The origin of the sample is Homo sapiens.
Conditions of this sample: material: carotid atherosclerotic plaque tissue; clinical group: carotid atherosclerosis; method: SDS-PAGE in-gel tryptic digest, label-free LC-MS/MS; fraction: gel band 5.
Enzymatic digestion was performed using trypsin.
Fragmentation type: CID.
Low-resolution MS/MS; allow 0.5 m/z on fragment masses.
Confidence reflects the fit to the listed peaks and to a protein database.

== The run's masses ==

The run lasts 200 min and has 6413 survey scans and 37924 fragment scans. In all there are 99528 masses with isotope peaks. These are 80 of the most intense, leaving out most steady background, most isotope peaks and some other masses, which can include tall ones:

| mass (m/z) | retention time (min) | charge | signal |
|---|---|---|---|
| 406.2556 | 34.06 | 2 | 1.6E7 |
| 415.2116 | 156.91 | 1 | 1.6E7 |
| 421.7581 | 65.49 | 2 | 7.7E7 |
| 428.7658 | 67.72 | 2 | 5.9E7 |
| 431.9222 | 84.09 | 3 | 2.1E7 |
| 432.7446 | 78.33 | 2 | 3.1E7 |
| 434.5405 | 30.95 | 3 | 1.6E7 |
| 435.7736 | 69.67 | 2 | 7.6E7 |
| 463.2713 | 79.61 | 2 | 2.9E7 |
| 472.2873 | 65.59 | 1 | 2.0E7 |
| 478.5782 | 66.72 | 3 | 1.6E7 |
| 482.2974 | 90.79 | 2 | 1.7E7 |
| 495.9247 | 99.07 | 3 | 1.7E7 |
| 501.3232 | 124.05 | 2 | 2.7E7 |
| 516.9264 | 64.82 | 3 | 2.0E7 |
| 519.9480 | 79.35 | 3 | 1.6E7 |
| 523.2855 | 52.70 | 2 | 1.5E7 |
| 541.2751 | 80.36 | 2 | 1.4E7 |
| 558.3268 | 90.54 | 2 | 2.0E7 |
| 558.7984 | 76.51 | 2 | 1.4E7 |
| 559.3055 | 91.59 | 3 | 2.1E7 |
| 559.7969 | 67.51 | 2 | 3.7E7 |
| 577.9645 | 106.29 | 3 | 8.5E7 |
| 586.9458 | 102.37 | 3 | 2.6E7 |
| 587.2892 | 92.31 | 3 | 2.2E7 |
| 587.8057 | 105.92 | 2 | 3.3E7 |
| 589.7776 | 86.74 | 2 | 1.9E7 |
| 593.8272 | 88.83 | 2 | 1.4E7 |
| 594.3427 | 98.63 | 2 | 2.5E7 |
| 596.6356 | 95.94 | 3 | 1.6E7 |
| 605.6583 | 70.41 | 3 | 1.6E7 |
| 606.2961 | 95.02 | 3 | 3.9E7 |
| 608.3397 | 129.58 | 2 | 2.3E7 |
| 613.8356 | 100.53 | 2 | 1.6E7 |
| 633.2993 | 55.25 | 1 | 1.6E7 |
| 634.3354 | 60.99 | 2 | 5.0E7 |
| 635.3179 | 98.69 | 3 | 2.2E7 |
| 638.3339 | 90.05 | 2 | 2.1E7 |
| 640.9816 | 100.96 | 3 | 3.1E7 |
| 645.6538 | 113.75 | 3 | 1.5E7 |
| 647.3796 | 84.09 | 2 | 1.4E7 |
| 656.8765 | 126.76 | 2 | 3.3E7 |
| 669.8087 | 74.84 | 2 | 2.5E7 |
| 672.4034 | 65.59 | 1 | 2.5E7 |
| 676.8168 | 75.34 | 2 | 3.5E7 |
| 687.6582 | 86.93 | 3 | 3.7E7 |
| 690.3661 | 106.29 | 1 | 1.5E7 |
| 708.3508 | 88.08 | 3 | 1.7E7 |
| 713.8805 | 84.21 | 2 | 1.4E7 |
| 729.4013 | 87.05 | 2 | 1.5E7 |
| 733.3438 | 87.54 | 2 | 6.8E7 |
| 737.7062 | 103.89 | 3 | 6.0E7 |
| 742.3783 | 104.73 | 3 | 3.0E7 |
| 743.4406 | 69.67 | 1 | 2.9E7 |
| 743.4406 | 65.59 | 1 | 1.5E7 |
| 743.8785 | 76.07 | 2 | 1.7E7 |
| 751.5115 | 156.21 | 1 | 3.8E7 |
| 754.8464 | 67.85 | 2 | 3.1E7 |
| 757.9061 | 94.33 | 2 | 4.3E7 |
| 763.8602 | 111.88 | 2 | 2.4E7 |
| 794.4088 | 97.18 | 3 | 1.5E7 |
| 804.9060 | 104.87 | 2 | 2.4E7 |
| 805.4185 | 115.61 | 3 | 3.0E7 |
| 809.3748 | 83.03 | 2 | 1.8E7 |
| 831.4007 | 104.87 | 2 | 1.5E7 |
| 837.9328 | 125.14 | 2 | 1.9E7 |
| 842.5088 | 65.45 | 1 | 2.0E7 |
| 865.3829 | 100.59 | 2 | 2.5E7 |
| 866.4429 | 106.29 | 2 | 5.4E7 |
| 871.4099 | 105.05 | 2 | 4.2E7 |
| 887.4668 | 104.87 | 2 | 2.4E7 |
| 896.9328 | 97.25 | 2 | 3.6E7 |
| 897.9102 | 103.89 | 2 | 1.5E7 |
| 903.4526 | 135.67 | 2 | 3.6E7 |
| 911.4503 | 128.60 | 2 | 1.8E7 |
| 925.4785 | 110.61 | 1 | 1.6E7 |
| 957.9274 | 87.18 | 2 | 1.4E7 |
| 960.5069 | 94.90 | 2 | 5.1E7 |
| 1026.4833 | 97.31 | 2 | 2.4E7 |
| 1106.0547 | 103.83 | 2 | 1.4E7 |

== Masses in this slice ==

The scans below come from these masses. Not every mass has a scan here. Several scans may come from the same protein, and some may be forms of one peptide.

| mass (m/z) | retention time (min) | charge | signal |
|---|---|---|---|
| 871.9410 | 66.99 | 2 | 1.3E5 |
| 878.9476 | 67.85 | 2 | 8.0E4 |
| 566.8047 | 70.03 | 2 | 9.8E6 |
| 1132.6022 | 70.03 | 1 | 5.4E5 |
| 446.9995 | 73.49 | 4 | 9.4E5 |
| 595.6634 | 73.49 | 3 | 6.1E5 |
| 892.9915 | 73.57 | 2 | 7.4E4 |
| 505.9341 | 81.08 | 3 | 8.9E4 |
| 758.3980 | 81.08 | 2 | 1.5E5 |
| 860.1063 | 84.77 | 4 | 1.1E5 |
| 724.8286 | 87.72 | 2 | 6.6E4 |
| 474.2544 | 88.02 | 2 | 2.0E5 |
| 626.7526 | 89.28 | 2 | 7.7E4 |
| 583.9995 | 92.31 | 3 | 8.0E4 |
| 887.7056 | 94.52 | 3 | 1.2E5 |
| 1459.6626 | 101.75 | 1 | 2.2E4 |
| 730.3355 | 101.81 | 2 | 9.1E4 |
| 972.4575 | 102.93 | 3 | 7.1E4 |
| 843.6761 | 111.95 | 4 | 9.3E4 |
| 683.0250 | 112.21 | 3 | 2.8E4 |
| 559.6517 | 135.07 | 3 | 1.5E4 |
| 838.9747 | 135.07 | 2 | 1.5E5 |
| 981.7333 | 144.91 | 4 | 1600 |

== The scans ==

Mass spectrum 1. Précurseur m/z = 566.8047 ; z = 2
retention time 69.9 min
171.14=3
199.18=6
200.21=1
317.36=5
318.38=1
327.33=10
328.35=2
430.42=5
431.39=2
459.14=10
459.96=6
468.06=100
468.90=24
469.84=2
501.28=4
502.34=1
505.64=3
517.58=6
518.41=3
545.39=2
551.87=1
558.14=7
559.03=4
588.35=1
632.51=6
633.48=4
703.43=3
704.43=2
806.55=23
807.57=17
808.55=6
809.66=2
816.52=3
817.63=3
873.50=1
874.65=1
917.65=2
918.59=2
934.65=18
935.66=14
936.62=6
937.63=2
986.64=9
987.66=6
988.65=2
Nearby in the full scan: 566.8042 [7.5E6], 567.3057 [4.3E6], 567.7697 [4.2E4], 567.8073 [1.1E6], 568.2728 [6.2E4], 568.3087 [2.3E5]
Proposed sequence: WENKDSLIK - high, 85%
Protein: RAS guanyl-releasing protein 1 (RASGRP1, O95267)
Identified fragments:
| m/z | ion |
|---|---|
| 430.42 | b3 |
| 431.39 | b3 iso1 |
| 703.43 | y6 |
| 986.64 | b8 |
| 987.66 | b8 iso1 |

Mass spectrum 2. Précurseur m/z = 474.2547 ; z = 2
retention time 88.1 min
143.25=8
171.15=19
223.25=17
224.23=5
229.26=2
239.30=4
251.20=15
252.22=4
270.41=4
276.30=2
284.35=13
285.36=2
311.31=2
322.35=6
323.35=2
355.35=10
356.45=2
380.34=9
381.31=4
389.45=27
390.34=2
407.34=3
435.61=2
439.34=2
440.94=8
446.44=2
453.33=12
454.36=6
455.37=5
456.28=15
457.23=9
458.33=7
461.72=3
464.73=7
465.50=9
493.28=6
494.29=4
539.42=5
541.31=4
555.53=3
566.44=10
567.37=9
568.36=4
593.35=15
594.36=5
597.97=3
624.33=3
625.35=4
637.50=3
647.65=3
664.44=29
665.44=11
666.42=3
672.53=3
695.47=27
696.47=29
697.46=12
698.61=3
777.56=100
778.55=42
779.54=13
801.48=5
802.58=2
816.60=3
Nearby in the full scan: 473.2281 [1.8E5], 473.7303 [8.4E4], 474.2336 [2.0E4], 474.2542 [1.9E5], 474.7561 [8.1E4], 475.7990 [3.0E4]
Proposed sequence: AVIAWMEK - very high, 99%
Protein: Inactive carboxypeptidase-like protein X2 (CPXM2, Q8N436)
Identified fragments:
| m/z | ion |
|---|---|
| 143.25 | a2 |
| 171.15 | b2 |
| 276.30 | y2 |
| 284.35 | b3 |
| 355.35 | b4 |
| 356.45 | b4 iso1 |
| 380.34 | y6-H2O²⁺ |
| 389.45 | y6²⁺ |
| 407.34 | y3 |
| 465.50 | precursor-H2O²⁺ |
| 593.35 | y4 |
| 594.36 | y4 iso1 |
| 664.44 | y5 |
| 665.44 | y5 iso1 |
| 672.53 | b6 |
| 777.56 | y6 |
| 778.55 | y6 iso1 |
| 801.48 | b7 |
| 802.58 | b7 iso1 |

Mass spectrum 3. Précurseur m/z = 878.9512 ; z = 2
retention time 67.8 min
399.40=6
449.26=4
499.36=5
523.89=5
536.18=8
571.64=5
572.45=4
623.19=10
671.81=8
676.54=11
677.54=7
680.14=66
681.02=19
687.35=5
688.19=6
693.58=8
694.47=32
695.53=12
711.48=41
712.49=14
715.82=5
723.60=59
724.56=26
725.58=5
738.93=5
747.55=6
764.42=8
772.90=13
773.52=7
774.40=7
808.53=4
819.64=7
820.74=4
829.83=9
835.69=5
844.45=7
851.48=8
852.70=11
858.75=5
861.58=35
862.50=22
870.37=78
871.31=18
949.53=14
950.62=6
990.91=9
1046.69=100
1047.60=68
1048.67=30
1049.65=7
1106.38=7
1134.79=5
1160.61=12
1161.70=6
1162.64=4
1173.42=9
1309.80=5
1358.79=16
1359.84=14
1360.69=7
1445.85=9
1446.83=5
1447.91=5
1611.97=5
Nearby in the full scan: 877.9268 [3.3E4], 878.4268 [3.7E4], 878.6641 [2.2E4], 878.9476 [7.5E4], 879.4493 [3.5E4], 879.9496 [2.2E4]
Proposed sequence: VLVSPTNPPGATSSC(pam)QK - moderate, 70%
Protein: General vesicular transport factor p115 (USO1, O60763), if the peptide is right
Identified fragments:
| m/z | ion |
|---|---|
| 399.40 | b4 |
| 449.26 | y3 |
| 523.89 | y10²⁺ |
| 623.19 | y5 |
| 680.14 | y13²⁺ |
| 693.58 | b7-H2O |
| 694.47 | b7-NH3 |
| 695.53 | b7-NH3 iso1 |
| 711.48 | b7 |
| 712.49 | b7 iso1 |
| 723.60 | y14²⁺ |
| 772.90 | y15²⁺ |
| 808.53 | b8 |
| 829.83 | y16²⁺ |
| 852.70 | y8 |
| 870.37 | precursor-H2O²⁺ |
| 949.53 | y9 |
| 950.62 | y9 iso1 |
| 1046.69 | y10 |
| 1047.60 | y10 iso1 |
| 1134.79 | b12 |
| 1160.61 | y11 |
| 1161.70 | y11 iso1 |
| 1358.79 | y13 |
| 1359.84 | y13 iso1 |
| 1445.85 | y14 |
| 1446.83 | y14 iso1 |

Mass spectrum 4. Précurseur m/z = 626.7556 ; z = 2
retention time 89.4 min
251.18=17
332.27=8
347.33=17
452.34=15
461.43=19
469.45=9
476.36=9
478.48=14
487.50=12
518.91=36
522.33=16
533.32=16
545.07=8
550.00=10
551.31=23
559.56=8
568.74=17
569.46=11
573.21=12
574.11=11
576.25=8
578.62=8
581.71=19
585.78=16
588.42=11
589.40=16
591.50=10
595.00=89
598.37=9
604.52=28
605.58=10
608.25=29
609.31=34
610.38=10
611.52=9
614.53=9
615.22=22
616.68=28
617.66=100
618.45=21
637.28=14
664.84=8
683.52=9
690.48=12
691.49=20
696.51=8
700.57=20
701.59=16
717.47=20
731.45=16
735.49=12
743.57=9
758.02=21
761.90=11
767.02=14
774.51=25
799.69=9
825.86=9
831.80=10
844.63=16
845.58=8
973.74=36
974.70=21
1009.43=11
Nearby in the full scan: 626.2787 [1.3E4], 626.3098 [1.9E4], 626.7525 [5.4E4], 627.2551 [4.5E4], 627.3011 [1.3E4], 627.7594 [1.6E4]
Proposed sequence: TDDFHDMM(ox)PK - low, 60%; or TDDFHDM(ox)MPK - very low, 35%
These differ only in where the modification sits.
Protein: Endoplasmin (HSP90B1, P14625)
Identified fragments (first sequence):
| m/z | ion |
|---|---|
| 332.27 | b3 |
| 461.43 | b4-H2O or y7²⁺ |
| 518.91 | y8²⁺ |
| 522.33 | y4 |
| 598.37 | b5-H2O |
| 617.66 | precursor-H2O²⁺ |
| 637.28 | y5 |
| 731.45 | b6 |
| 774.51 | y6 |
| 1009.43 | b8 |

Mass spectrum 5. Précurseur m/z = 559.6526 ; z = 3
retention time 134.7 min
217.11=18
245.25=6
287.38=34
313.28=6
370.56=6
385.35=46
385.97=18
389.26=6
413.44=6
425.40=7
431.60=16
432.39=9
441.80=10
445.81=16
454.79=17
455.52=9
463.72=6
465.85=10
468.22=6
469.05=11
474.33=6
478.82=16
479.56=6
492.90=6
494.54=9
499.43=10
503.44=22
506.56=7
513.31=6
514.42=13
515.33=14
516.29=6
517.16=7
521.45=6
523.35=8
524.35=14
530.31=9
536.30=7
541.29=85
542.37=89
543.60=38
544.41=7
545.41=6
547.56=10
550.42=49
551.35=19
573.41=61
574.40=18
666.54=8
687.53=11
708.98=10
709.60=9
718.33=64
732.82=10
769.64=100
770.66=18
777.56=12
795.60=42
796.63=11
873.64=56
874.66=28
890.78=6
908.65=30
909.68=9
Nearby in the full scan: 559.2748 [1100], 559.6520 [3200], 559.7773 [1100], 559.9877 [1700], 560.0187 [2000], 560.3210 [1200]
Proposed sequence: EIPVLNELPVPMVAR - high, 90%
Protein: Inactive carboxypeptidase-like protein X2 (CPXM2, Q8N436)
Identified fragments:
| m/z | ion |
|---|---|
| 287.38 | y5²⁺ |
| 385.35 | y7²⁺ |
| 441.80 | y8²⁺ |
| 454.79 | b8²⁺ |
| 494.54 | b9-H2O²⁺ |
| 503.44 | b9²⁺ |
| 506.56 | y9²⁺ |
| 573.41 | y5 |
| 574.40 | y5 iso1 |
| 666.54 | b6 |
| 718.33 | y13²⁺ |
| 769.64 | y7 |
| 770.66 | y7 iso1 |
| 777.56 | b7-H2O |
| 795.60 | b7 |
| 796.63 | b7 iso1 |
| 908.65 | b8 |
| 909.68 | b8 iso1 |

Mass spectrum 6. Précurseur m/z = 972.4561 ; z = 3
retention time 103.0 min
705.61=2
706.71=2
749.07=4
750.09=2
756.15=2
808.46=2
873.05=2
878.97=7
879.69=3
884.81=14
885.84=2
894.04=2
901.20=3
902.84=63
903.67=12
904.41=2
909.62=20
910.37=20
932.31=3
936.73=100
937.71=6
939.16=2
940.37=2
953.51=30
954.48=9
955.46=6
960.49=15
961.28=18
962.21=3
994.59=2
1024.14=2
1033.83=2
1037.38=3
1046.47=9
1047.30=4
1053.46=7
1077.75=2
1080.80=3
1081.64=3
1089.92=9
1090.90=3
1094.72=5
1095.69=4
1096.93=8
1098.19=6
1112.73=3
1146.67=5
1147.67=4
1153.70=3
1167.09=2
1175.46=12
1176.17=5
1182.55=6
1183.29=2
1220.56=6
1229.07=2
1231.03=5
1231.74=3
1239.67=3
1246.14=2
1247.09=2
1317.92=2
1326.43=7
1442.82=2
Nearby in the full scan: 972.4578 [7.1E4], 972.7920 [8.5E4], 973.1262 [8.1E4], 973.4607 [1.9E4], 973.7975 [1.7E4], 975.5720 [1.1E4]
Proposed sequence: YTC(pam)QGNSWTPPISNSLTC(cam)EKDTLTK - very low, 35%
Protein: Complement component C6 (C6, P13671), if the peptide is right
Identified fragments:
| m/z | ion |
|---|---|
| 749.07 | y13²⁺ |
| 884.81 | y23³⁺ |
| 902.84 | y16²⁺ |
| 961.28 | b17²⁺ |
| 994.59 | y8 |
| 1046.47 | y18²⁺ |
| 1089.92 | y19²⁺ |
| 1146.67 | y20²⁺ |
| 1175.46 | y21²⁺ |

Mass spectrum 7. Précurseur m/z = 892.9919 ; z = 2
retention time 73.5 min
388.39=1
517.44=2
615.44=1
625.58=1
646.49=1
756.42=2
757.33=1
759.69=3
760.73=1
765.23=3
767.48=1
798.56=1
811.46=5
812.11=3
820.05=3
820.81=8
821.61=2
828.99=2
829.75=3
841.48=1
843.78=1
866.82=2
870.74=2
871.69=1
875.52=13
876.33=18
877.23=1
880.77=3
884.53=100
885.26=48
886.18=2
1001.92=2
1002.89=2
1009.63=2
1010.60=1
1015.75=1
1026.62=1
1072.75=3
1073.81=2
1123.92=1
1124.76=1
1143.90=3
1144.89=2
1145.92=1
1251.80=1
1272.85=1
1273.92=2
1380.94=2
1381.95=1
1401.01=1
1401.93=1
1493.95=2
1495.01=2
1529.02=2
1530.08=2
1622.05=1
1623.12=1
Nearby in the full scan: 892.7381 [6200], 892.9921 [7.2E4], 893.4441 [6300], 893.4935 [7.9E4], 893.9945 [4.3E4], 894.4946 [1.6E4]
Proposed sequence: QKQQEAALELEELKK - very high, 99%
Protein: Caldesmon (CALD1, Q05682)
Identified fragments:
| m/z | ion |
|---|---|
| 517.44 | y4 |
| 759.69 | y6 |
| 760.73 | y6 iso1 |
| 765.23 | y13²⁺ |
| 870.74 | y7-H2O |
| 880.77 | b8-NH3 |
| 1001.92 | y8 |
| 1072.75 | y9 |
| 1073.81 | y9 iso1 |
| 1143.90 | y10 |
| 1144.89 | y10 iso1 |
| 1493.95 | b13-NH3 |
| 1495.01 | b13-NH3 iso1 |
| 1529.02 | y13 |
| 1530.08 | y13 iso1 |

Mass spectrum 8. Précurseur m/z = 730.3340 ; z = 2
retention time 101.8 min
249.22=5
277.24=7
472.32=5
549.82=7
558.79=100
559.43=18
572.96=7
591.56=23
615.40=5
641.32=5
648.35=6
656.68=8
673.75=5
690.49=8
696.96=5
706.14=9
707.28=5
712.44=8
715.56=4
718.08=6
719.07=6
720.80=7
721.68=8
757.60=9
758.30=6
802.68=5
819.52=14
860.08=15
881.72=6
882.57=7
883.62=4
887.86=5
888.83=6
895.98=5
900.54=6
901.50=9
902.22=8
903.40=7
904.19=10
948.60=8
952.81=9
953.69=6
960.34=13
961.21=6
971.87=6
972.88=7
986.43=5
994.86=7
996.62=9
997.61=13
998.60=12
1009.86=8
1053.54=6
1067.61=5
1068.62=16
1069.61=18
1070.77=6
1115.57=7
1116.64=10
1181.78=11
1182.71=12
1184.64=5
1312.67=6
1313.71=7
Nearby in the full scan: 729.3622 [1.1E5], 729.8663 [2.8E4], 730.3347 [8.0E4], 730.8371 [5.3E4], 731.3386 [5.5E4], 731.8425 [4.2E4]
Proposed sequence: DYYKALEDADEK - very high, 99%
Protein: Inhibitor of growth protein 3 (ING3, Q9NXR8)
Identified fragments:
| m/z | ion |
|---|---|
| 559.43 | y5-H2O |
| 591.56 | y10²⁺ |
| 641.32 | b5 |
| 819.52 | y7 |
| 998.60 | b8 |
| 1069.61 | b9 |
| 1070.77 | b9 iso1 |
| 1181.78 | y10 |
| 1184.64 | b10 |
| 1313.71 | b11 |

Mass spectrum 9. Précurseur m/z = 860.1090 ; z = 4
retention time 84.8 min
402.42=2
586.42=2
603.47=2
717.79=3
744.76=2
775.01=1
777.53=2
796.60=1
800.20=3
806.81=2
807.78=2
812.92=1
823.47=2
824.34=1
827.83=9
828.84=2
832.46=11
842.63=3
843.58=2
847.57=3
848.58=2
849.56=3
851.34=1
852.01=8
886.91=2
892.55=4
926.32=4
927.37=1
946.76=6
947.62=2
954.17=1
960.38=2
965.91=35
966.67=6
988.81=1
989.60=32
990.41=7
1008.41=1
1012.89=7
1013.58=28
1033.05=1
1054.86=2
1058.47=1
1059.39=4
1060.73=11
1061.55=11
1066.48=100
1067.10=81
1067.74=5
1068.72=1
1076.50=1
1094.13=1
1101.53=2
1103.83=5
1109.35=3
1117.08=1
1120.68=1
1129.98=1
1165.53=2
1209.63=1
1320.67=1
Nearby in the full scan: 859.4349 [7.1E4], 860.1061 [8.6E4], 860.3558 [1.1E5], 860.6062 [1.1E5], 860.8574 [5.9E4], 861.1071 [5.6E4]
Proposed sequence: IQC(cam)AAGYEQSEHNVC(pam)QDIDEC(cam)TAGTHNC(cam)R - low, 60%
Protein: EGF-containing fibulin-like extracellular matrix protein 1 (EFEMP1, Q12805), if the peptide is right
Identified fragments:
| m/z | ion |
|---|---|
| 603.47 | y10²⁺ |
| 1012.89 | y26³⁺ |
| 1066.48 | y27³⁺ |
| 1165.53 | y19²⁺ |

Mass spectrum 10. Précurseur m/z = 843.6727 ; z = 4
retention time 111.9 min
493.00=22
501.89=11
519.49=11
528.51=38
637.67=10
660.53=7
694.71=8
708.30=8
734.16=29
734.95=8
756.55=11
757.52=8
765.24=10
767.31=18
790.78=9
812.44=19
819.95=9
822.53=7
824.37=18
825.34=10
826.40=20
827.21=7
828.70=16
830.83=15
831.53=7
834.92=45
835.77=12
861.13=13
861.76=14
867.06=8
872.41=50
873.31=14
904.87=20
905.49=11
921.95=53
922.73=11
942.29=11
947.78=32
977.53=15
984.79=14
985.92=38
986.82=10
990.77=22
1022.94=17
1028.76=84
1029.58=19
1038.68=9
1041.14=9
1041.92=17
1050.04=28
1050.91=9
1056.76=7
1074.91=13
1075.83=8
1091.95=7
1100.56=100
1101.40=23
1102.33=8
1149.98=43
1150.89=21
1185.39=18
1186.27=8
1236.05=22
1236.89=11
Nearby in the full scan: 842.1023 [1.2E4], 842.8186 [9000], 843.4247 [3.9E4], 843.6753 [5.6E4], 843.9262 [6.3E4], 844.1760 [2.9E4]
Proposed sequence: C(cam)QNEQLQTAVTQQVSQIQQHKDQYN(deam)LLK - low, 45%; or C(cam)QNEQLQTAVTQQVSQIQQHKDQ(deam)YNLLK - very low, 15%; or C(cam)QNEQLQTAVTQQVSQ(deam)IQQHKDQYNLLK - very low, 10%; or C(cam)QNEQLQTAVTQQVSQIQ(deam)QHKDQYNLLK - very low, 10%
These differ only in where the modification sits.
Protein: General vesicular transport factor p115 (USO1, O60763), if the peptide is right
Identified fragments (first sequence):
| m/z | ion |
|---|---|
| 708.30 | y11²⁺ |
| 767.31 | y19³⁺ |
| 872.41 | y14²⁺ |
| 921.95 | y15²⁺ |
| 947.78 | y24³⁺ |
| 985.92 | y16²⁺ |
| 990.77 | y25³⁺ |
| 1028.76 | y26³⁺ |
| 1050.04 | y17²⁺ |
| 1100.56 | y18²⁺ |
| 1149.98 | y19²⁺ |
| 1236.05 | y21²⁺ |

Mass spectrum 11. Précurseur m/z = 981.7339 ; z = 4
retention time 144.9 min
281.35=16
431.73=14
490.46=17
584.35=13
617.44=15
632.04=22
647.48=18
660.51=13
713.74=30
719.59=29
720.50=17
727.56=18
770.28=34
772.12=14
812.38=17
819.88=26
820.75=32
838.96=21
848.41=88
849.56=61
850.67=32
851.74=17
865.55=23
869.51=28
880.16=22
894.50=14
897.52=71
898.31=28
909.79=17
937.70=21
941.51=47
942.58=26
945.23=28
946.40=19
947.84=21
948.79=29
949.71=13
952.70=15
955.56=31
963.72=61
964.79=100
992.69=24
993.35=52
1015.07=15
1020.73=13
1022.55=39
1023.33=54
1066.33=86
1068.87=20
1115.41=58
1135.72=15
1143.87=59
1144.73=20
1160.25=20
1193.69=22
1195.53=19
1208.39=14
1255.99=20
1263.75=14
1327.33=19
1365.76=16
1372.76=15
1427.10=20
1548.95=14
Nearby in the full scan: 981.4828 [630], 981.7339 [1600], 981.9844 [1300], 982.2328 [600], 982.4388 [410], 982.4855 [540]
Proposed sequence: ALC(cam)GFTEAAAQAAYLVGVSDPN(deam)SQAGQQGLVEPTQFAR - very low, 25%; or ALC(cam)GFTEAAAQAAYLVGVSDPNSQAGQQ(deam)GLVEPTQFAR - very low, 10%; or ALC(cam)GFTEAAAQAAYLVGVSDPNSQAGQ(deam)QGLVEPTQFAR - very low, 10%; or ALC(cam)GFTEAAAQAAYLVGVSDPNSQAGQQGLVEPTQ(deam)FAR - very low, 10%
These differ only in where the modification sits.
Protein: Talin-1 (TLN1, Q9Y490), if the peptide is right
Identified fragments (first sequence):
| m/z | ion |
|---|---|
| 713.74 | b14²⁺ |
| 719.59 | y6 |
| 720.50 | y6 iso1 |
| 770.28 | b15²⁺ |
| 848.41 | y7 |
| 849.56 | y7 iso1 |
| 947.84 | y8 |
| 992.69 | b10 |
| 1022.55 | y19²⁺ |
| 1066.33 | y20²⁺ |
| 1115.41 | y21²⁺ |
| 1193.69 | y23²⁺ |

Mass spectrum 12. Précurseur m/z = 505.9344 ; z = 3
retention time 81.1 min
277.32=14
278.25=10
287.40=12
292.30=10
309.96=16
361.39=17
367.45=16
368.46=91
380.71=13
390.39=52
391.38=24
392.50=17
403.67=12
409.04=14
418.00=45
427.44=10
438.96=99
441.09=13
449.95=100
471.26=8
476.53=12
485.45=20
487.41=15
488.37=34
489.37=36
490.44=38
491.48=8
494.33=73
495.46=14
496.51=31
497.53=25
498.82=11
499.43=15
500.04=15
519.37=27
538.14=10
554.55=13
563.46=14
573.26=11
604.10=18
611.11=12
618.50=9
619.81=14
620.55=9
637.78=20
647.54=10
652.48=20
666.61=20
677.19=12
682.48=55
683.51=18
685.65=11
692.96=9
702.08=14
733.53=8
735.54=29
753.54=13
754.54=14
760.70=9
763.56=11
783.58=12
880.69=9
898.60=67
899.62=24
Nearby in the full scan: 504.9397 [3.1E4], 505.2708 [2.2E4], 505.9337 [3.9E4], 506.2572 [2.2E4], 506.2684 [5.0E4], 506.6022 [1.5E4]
Proposed sequence: YKVVQDTYQIMK - very high, 99%
Protein: Hepatocyte growth factor-regulated tyrosine kinase substrate (HGS, O14964)
Identified fragments:
| m/z | ion |
|---|---|
| 278.25 | y2 |
| 292.30 | b2 |
| 309.96 | b5²⁺ |
| 367.45 | b6²⁺ |
| 391.38 | y3 or b3 |
| 418.00 | b7²⁺ |
| 449.95 | y7²⁺ |
| 490.44 | b4 |
| 491.48 | b4 iso1 |
| 499.43 | b8²⁺ |
| 519.37 | y4 |
| 563.46 | y9²⁺ or b9²⁺ |
| 618.50 | b5 |
| 682.48 | y5 |
| 683.51 | y5 iso1 |
| 685.65 | b11²⁺ |
| 733.53 | b6 |
| 783.58 | y6 |
| 898.60 | y7 |
| 899.62 | y7 iso1 |

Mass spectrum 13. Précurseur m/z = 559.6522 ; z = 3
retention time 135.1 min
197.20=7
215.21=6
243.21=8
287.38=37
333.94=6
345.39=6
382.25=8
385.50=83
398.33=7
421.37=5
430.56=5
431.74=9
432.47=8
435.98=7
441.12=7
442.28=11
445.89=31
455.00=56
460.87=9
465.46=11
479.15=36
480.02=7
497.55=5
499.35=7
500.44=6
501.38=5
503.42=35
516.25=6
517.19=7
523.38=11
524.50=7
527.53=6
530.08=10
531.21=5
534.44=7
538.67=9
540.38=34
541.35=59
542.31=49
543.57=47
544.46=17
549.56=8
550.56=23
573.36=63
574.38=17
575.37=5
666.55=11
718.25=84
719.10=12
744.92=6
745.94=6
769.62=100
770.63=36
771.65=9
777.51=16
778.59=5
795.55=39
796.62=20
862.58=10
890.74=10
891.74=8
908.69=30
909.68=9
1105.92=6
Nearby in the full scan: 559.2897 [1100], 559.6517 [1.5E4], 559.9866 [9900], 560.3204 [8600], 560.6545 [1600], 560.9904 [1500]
Same precursor as scan 5 and at about the same time. Shared peaks include scan 5's b8, b8²⁺, b9²⁺, y5, y5²⁺, y7, y7²⁺ and y13²⁺.
Proposed sequence: EIPVLNELPVPMVAR - high, 90%
Protein: Inactive carboxypeptidase-like protein X2 (CPXM2, Q8N436)
Identified fragments:
| m/z | ion |
|---|---|
| 215.21 | a2 |
| 243.21 | b2 |
| 287.38 | y5²⁺ |
| 345.39 | y3 |
| 385.50 | y7²⁺ |
| 398.33 | b7²⁺ |
| 421.37 | b4-H2O |
| 445.89 | b8-H2O²⁺ |
| 455.00 | b8²⁺ |
| 497.55 | y9-H2O²⁺ |
| 503.42 | b9²⁺ |
| 534.44 | b5-H2O |
| 573.36 | y5 |
| 574.38 | y5 iso1 |
| 666.55 | b6 |
| 718.25 | y13²⁺ |
| 769.62 | y7 |
| 770.63 | y7 iso1 |
| 777.51 | b7-H2O |
| 778.59 | b7-H2O iso1 |
| 795.55 | b7 |
| 796.62 | b7 iso1 |
| 908.69 | b8 |
| 909.68 | b8 iso1 |

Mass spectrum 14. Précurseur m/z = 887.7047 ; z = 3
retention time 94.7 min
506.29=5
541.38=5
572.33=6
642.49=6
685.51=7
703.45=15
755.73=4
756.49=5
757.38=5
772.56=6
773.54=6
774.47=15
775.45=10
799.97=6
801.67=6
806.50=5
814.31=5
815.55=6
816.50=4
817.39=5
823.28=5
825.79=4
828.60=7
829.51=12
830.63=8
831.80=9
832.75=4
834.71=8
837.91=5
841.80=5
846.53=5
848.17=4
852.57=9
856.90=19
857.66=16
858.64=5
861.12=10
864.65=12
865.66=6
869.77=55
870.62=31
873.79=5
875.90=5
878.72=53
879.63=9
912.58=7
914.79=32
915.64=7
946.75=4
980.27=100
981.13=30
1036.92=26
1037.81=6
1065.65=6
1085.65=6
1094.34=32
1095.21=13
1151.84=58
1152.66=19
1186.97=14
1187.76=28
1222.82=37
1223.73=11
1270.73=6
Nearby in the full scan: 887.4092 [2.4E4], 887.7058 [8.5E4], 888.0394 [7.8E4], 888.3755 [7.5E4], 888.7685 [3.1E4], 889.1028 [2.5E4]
Proposed sequence: GC(cam)AADDIMDPTSLAETQEDHN(deam)GGQK - moderate, 80%; or GC(cam)AADDIMDPTSLAETQEDHNGGQ(deam)K - very low, 5%
These differ only in where the modification sits.
Protein: Integrin beta-2 (ITGB2, P05107)
Identified fragments (first sequence):
| m/z | ion |
|---|---|
| 703.45 | b7 |
| 756.49 | y7 |
| 774.47 | b15²⁺ |
| 856.90 | y16²⁺ |
| 914.79 | y17²⁺ |
| 980.27 | y18²⁺ |
| 1036.92 | y19²⁺ |
| 1094.34 | y20²⁺ |
| 1151.84 | y21²⁺ |
| 1186.97 | y22²⁺ |
| 1222.82 | y23²⁺ |

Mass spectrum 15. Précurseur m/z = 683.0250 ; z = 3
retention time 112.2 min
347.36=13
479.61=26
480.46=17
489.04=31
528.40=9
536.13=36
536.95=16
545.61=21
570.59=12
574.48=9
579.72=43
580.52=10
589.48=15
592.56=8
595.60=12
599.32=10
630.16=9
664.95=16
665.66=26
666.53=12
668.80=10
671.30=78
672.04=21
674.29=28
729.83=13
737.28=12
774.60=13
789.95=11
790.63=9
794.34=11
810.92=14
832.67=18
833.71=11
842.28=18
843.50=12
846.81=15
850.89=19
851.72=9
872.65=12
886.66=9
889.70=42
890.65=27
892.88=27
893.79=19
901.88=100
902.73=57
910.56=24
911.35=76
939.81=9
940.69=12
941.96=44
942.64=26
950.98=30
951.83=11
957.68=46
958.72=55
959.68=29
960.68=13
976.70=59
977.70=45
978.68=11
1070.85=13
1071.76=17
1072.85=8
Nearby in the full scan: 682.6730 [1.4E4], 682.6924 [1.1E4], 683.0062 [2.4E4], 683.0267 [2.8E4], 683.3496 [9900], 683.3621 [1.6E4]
Proposed sequence: LISLTDEN(deam)ALSGNEELTVK - low, 60%; or LISLTDENALSGN(deam)EELTVK - very low, 10%
These differ only in where the modification sits.
Protein: Endoplasmin (HSP90B1, P14625), if the peptide is right
Identified fragments (first sequence):
| m/z | ion |
|---|---|
| 347.36 | y3 |
| 489.04 | y9²⁺ |
| 528.40 | b5 |
| 545.61 | y10²⁺ |
| 589.48 | y5 |
| 665.66 | b13²⁺ |
| 832.67 | y7 |
| 833.71 | y7 iso1 |
| 872.65 | y8-NH3 |
| 889.70 | y8 |
| 890.65 | y8 iso1 |
| 901.88 | b17²⁺ |
| 911.35 | y17²⁺ |
| 958.72 | b9 |
| 959.68 | b9 iso1 |
| 976.70 | y9 |
| 977.70 | y9 iso1 |
| 1071.76 | b10 |
| 1072.85 | b10 iso1 |

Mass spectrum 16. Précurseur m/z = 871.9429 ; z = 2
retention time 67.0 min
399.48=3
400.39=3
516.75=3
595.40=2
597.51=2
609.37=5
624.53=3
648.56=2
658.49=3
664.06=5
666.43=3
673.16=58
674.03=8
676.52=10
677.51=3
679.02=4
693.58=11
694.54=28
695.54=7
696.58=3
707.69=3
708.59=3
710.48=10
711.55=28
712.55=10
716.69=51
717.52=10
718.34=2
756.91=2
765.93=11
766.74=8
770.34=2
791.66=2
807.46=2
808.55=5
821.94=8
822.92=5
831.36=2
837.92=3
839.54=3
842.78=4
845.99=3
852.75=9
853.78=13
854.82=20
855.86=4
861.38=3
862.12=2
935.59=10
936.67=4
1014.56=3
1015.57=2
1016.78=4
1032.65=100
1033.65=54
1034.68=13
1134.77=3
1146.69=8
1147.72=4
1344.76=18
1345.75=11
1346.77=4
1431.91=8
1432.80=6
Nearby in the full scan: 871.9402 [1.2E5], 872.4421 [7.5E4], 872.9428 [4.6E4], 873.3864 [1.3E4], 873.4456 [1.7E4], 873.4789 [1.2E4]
Proposed sequence: VLVSPTNPPGATSSC(cam)QK - very high, 99%
Protein: General vesicular transport factor p115 (USO1, O60763)
Identified fragments:
| m/z | ion |
|---|---|
| 399.48 | b4 |
| 597.51 | b6 |
| 609.37 | y5 |
| 624.53 | y12²⁺ |
| 673.16 | y13²⁺ |
| 693.58 | b7-H2O |
| 694.54 | b7-NH3 |
| 695.54 | b7-NH3 iso1 |
| 710.48 | y6 |
| 711.55 | b7 |
| 712.55 | b7 iso1 |
| 716.69 | y14²⁺ |
| 765.93 | y15²⁺ |
| 791.66 | b8-NH3 |
| 808.55 | b8 |
| 935.59 | y9 |
| 936.67 | y9 iso1 |
| 1014.56 | y10-H2O |
| 1016.78 | b11-NH3 |
| 1032.65 | y10 |
| 1134.77 | b12 |
| 1146.69 | y11 |
| 1147.72 | y11 iso1 |
| 1344.76 | y13 |
| 1345.75 | y13 iso1 |
| 1431.91 | y14 |
| 1432.80 | y14 iso1 |

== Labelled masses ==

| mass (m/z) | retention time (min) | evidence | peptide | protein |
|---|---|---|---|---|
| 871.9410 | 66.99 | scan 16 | VLVSPTNPPGATSSC(cam)QK | USO1 |
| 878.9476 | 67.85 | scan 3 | VLVSPTNPPGATSSC(pam)QK (uncertain) | USO1, if the peptide is right |
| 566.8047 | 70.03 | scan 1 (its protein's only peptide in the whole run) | WENKDSLIK | RASGRP1 (rests on one peptide) |
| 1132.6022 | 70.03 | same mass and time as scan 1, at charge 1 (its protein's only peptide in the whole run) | WENKDSLIK | RASGRP1 (rests on one peptide) |
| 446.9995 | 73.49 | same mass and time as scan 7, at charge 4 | QKQQEAALELEELKK | CALD1 |
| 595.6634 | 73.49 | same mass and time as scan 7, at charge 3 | QKQQEAALELEELKK | CALD1 |
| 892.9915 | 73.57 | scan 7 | QKQQEAALELEELKK | CALD1 |
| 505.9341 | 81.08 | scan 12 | YKVVQDTYQIMK | HGS |
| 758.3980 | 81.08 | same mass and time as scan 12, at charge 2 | YKVVQDTYQIMK | HGS |
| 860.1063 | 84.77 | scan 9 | IQC(cam)AAGYEQSEHNVC(pam)QDIDEC(cam)TAGTHNC(cam)R (uncertain) | EFEMP1, if the peptide is right |
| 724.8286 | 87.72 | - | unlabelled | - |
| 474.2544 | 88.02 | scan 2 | AVIAWMEK | CPXM2 |
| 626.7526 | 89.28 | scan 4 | TDDFHDMM(ox)PK (site uncertain) | HSP90B1 |
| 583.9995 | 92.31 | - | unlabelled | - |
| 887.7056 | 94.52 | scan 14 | GC(cam)AADDIMDPTSLAETQEDHN(deam)GGQK (site uncertain) | ITGB2 |
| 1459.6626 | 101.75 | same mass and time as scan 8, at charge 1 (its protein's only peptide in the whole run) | DYYKALEDADEK | ING3 (rests on one peptide) |
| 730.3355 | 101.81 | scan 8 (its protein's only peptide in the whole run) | DYYKALEDADEK | ING3 (rests on one peptide) |
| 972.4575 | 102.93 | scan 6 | YTC(pam)QGNSWTPPISNSLTC(cam)EKDTLTK (only a guess) | C6, if the peptide is right |
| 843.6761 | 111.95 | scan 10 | C(cam)QNEQLQTAVTQQVSQIQQHKDQYN(deam)LLK (only a guess) | USO1, if the peptide is right |
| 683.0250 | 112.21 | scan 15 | LISLTDEN(deam)ALSGNEELTVK (uncertain) | HSP90B1, if the peptide is right |
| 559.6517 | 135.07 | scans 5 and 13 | EIPVLNELPVPMVAR | CPXM2 |
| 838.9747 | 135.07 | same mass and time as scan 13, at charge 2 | EIPVLNELPVPMVAR | CPXM2 |
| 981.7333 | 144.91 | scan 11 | ALC(cam)GFTEAAAQAAYLVGVSDPN(deam)SQAGQQGLVEPTQFAR (only a guess) | TLN1, if the peptide is right |

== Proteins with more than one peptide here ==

- Scans 2, 5 and 13: 2 peptides of Inactive carboxypeptidase-like protein X2 (CPXM2, Q8N436). These scans cover residues 255-269 and 500-507 of its 756 residues.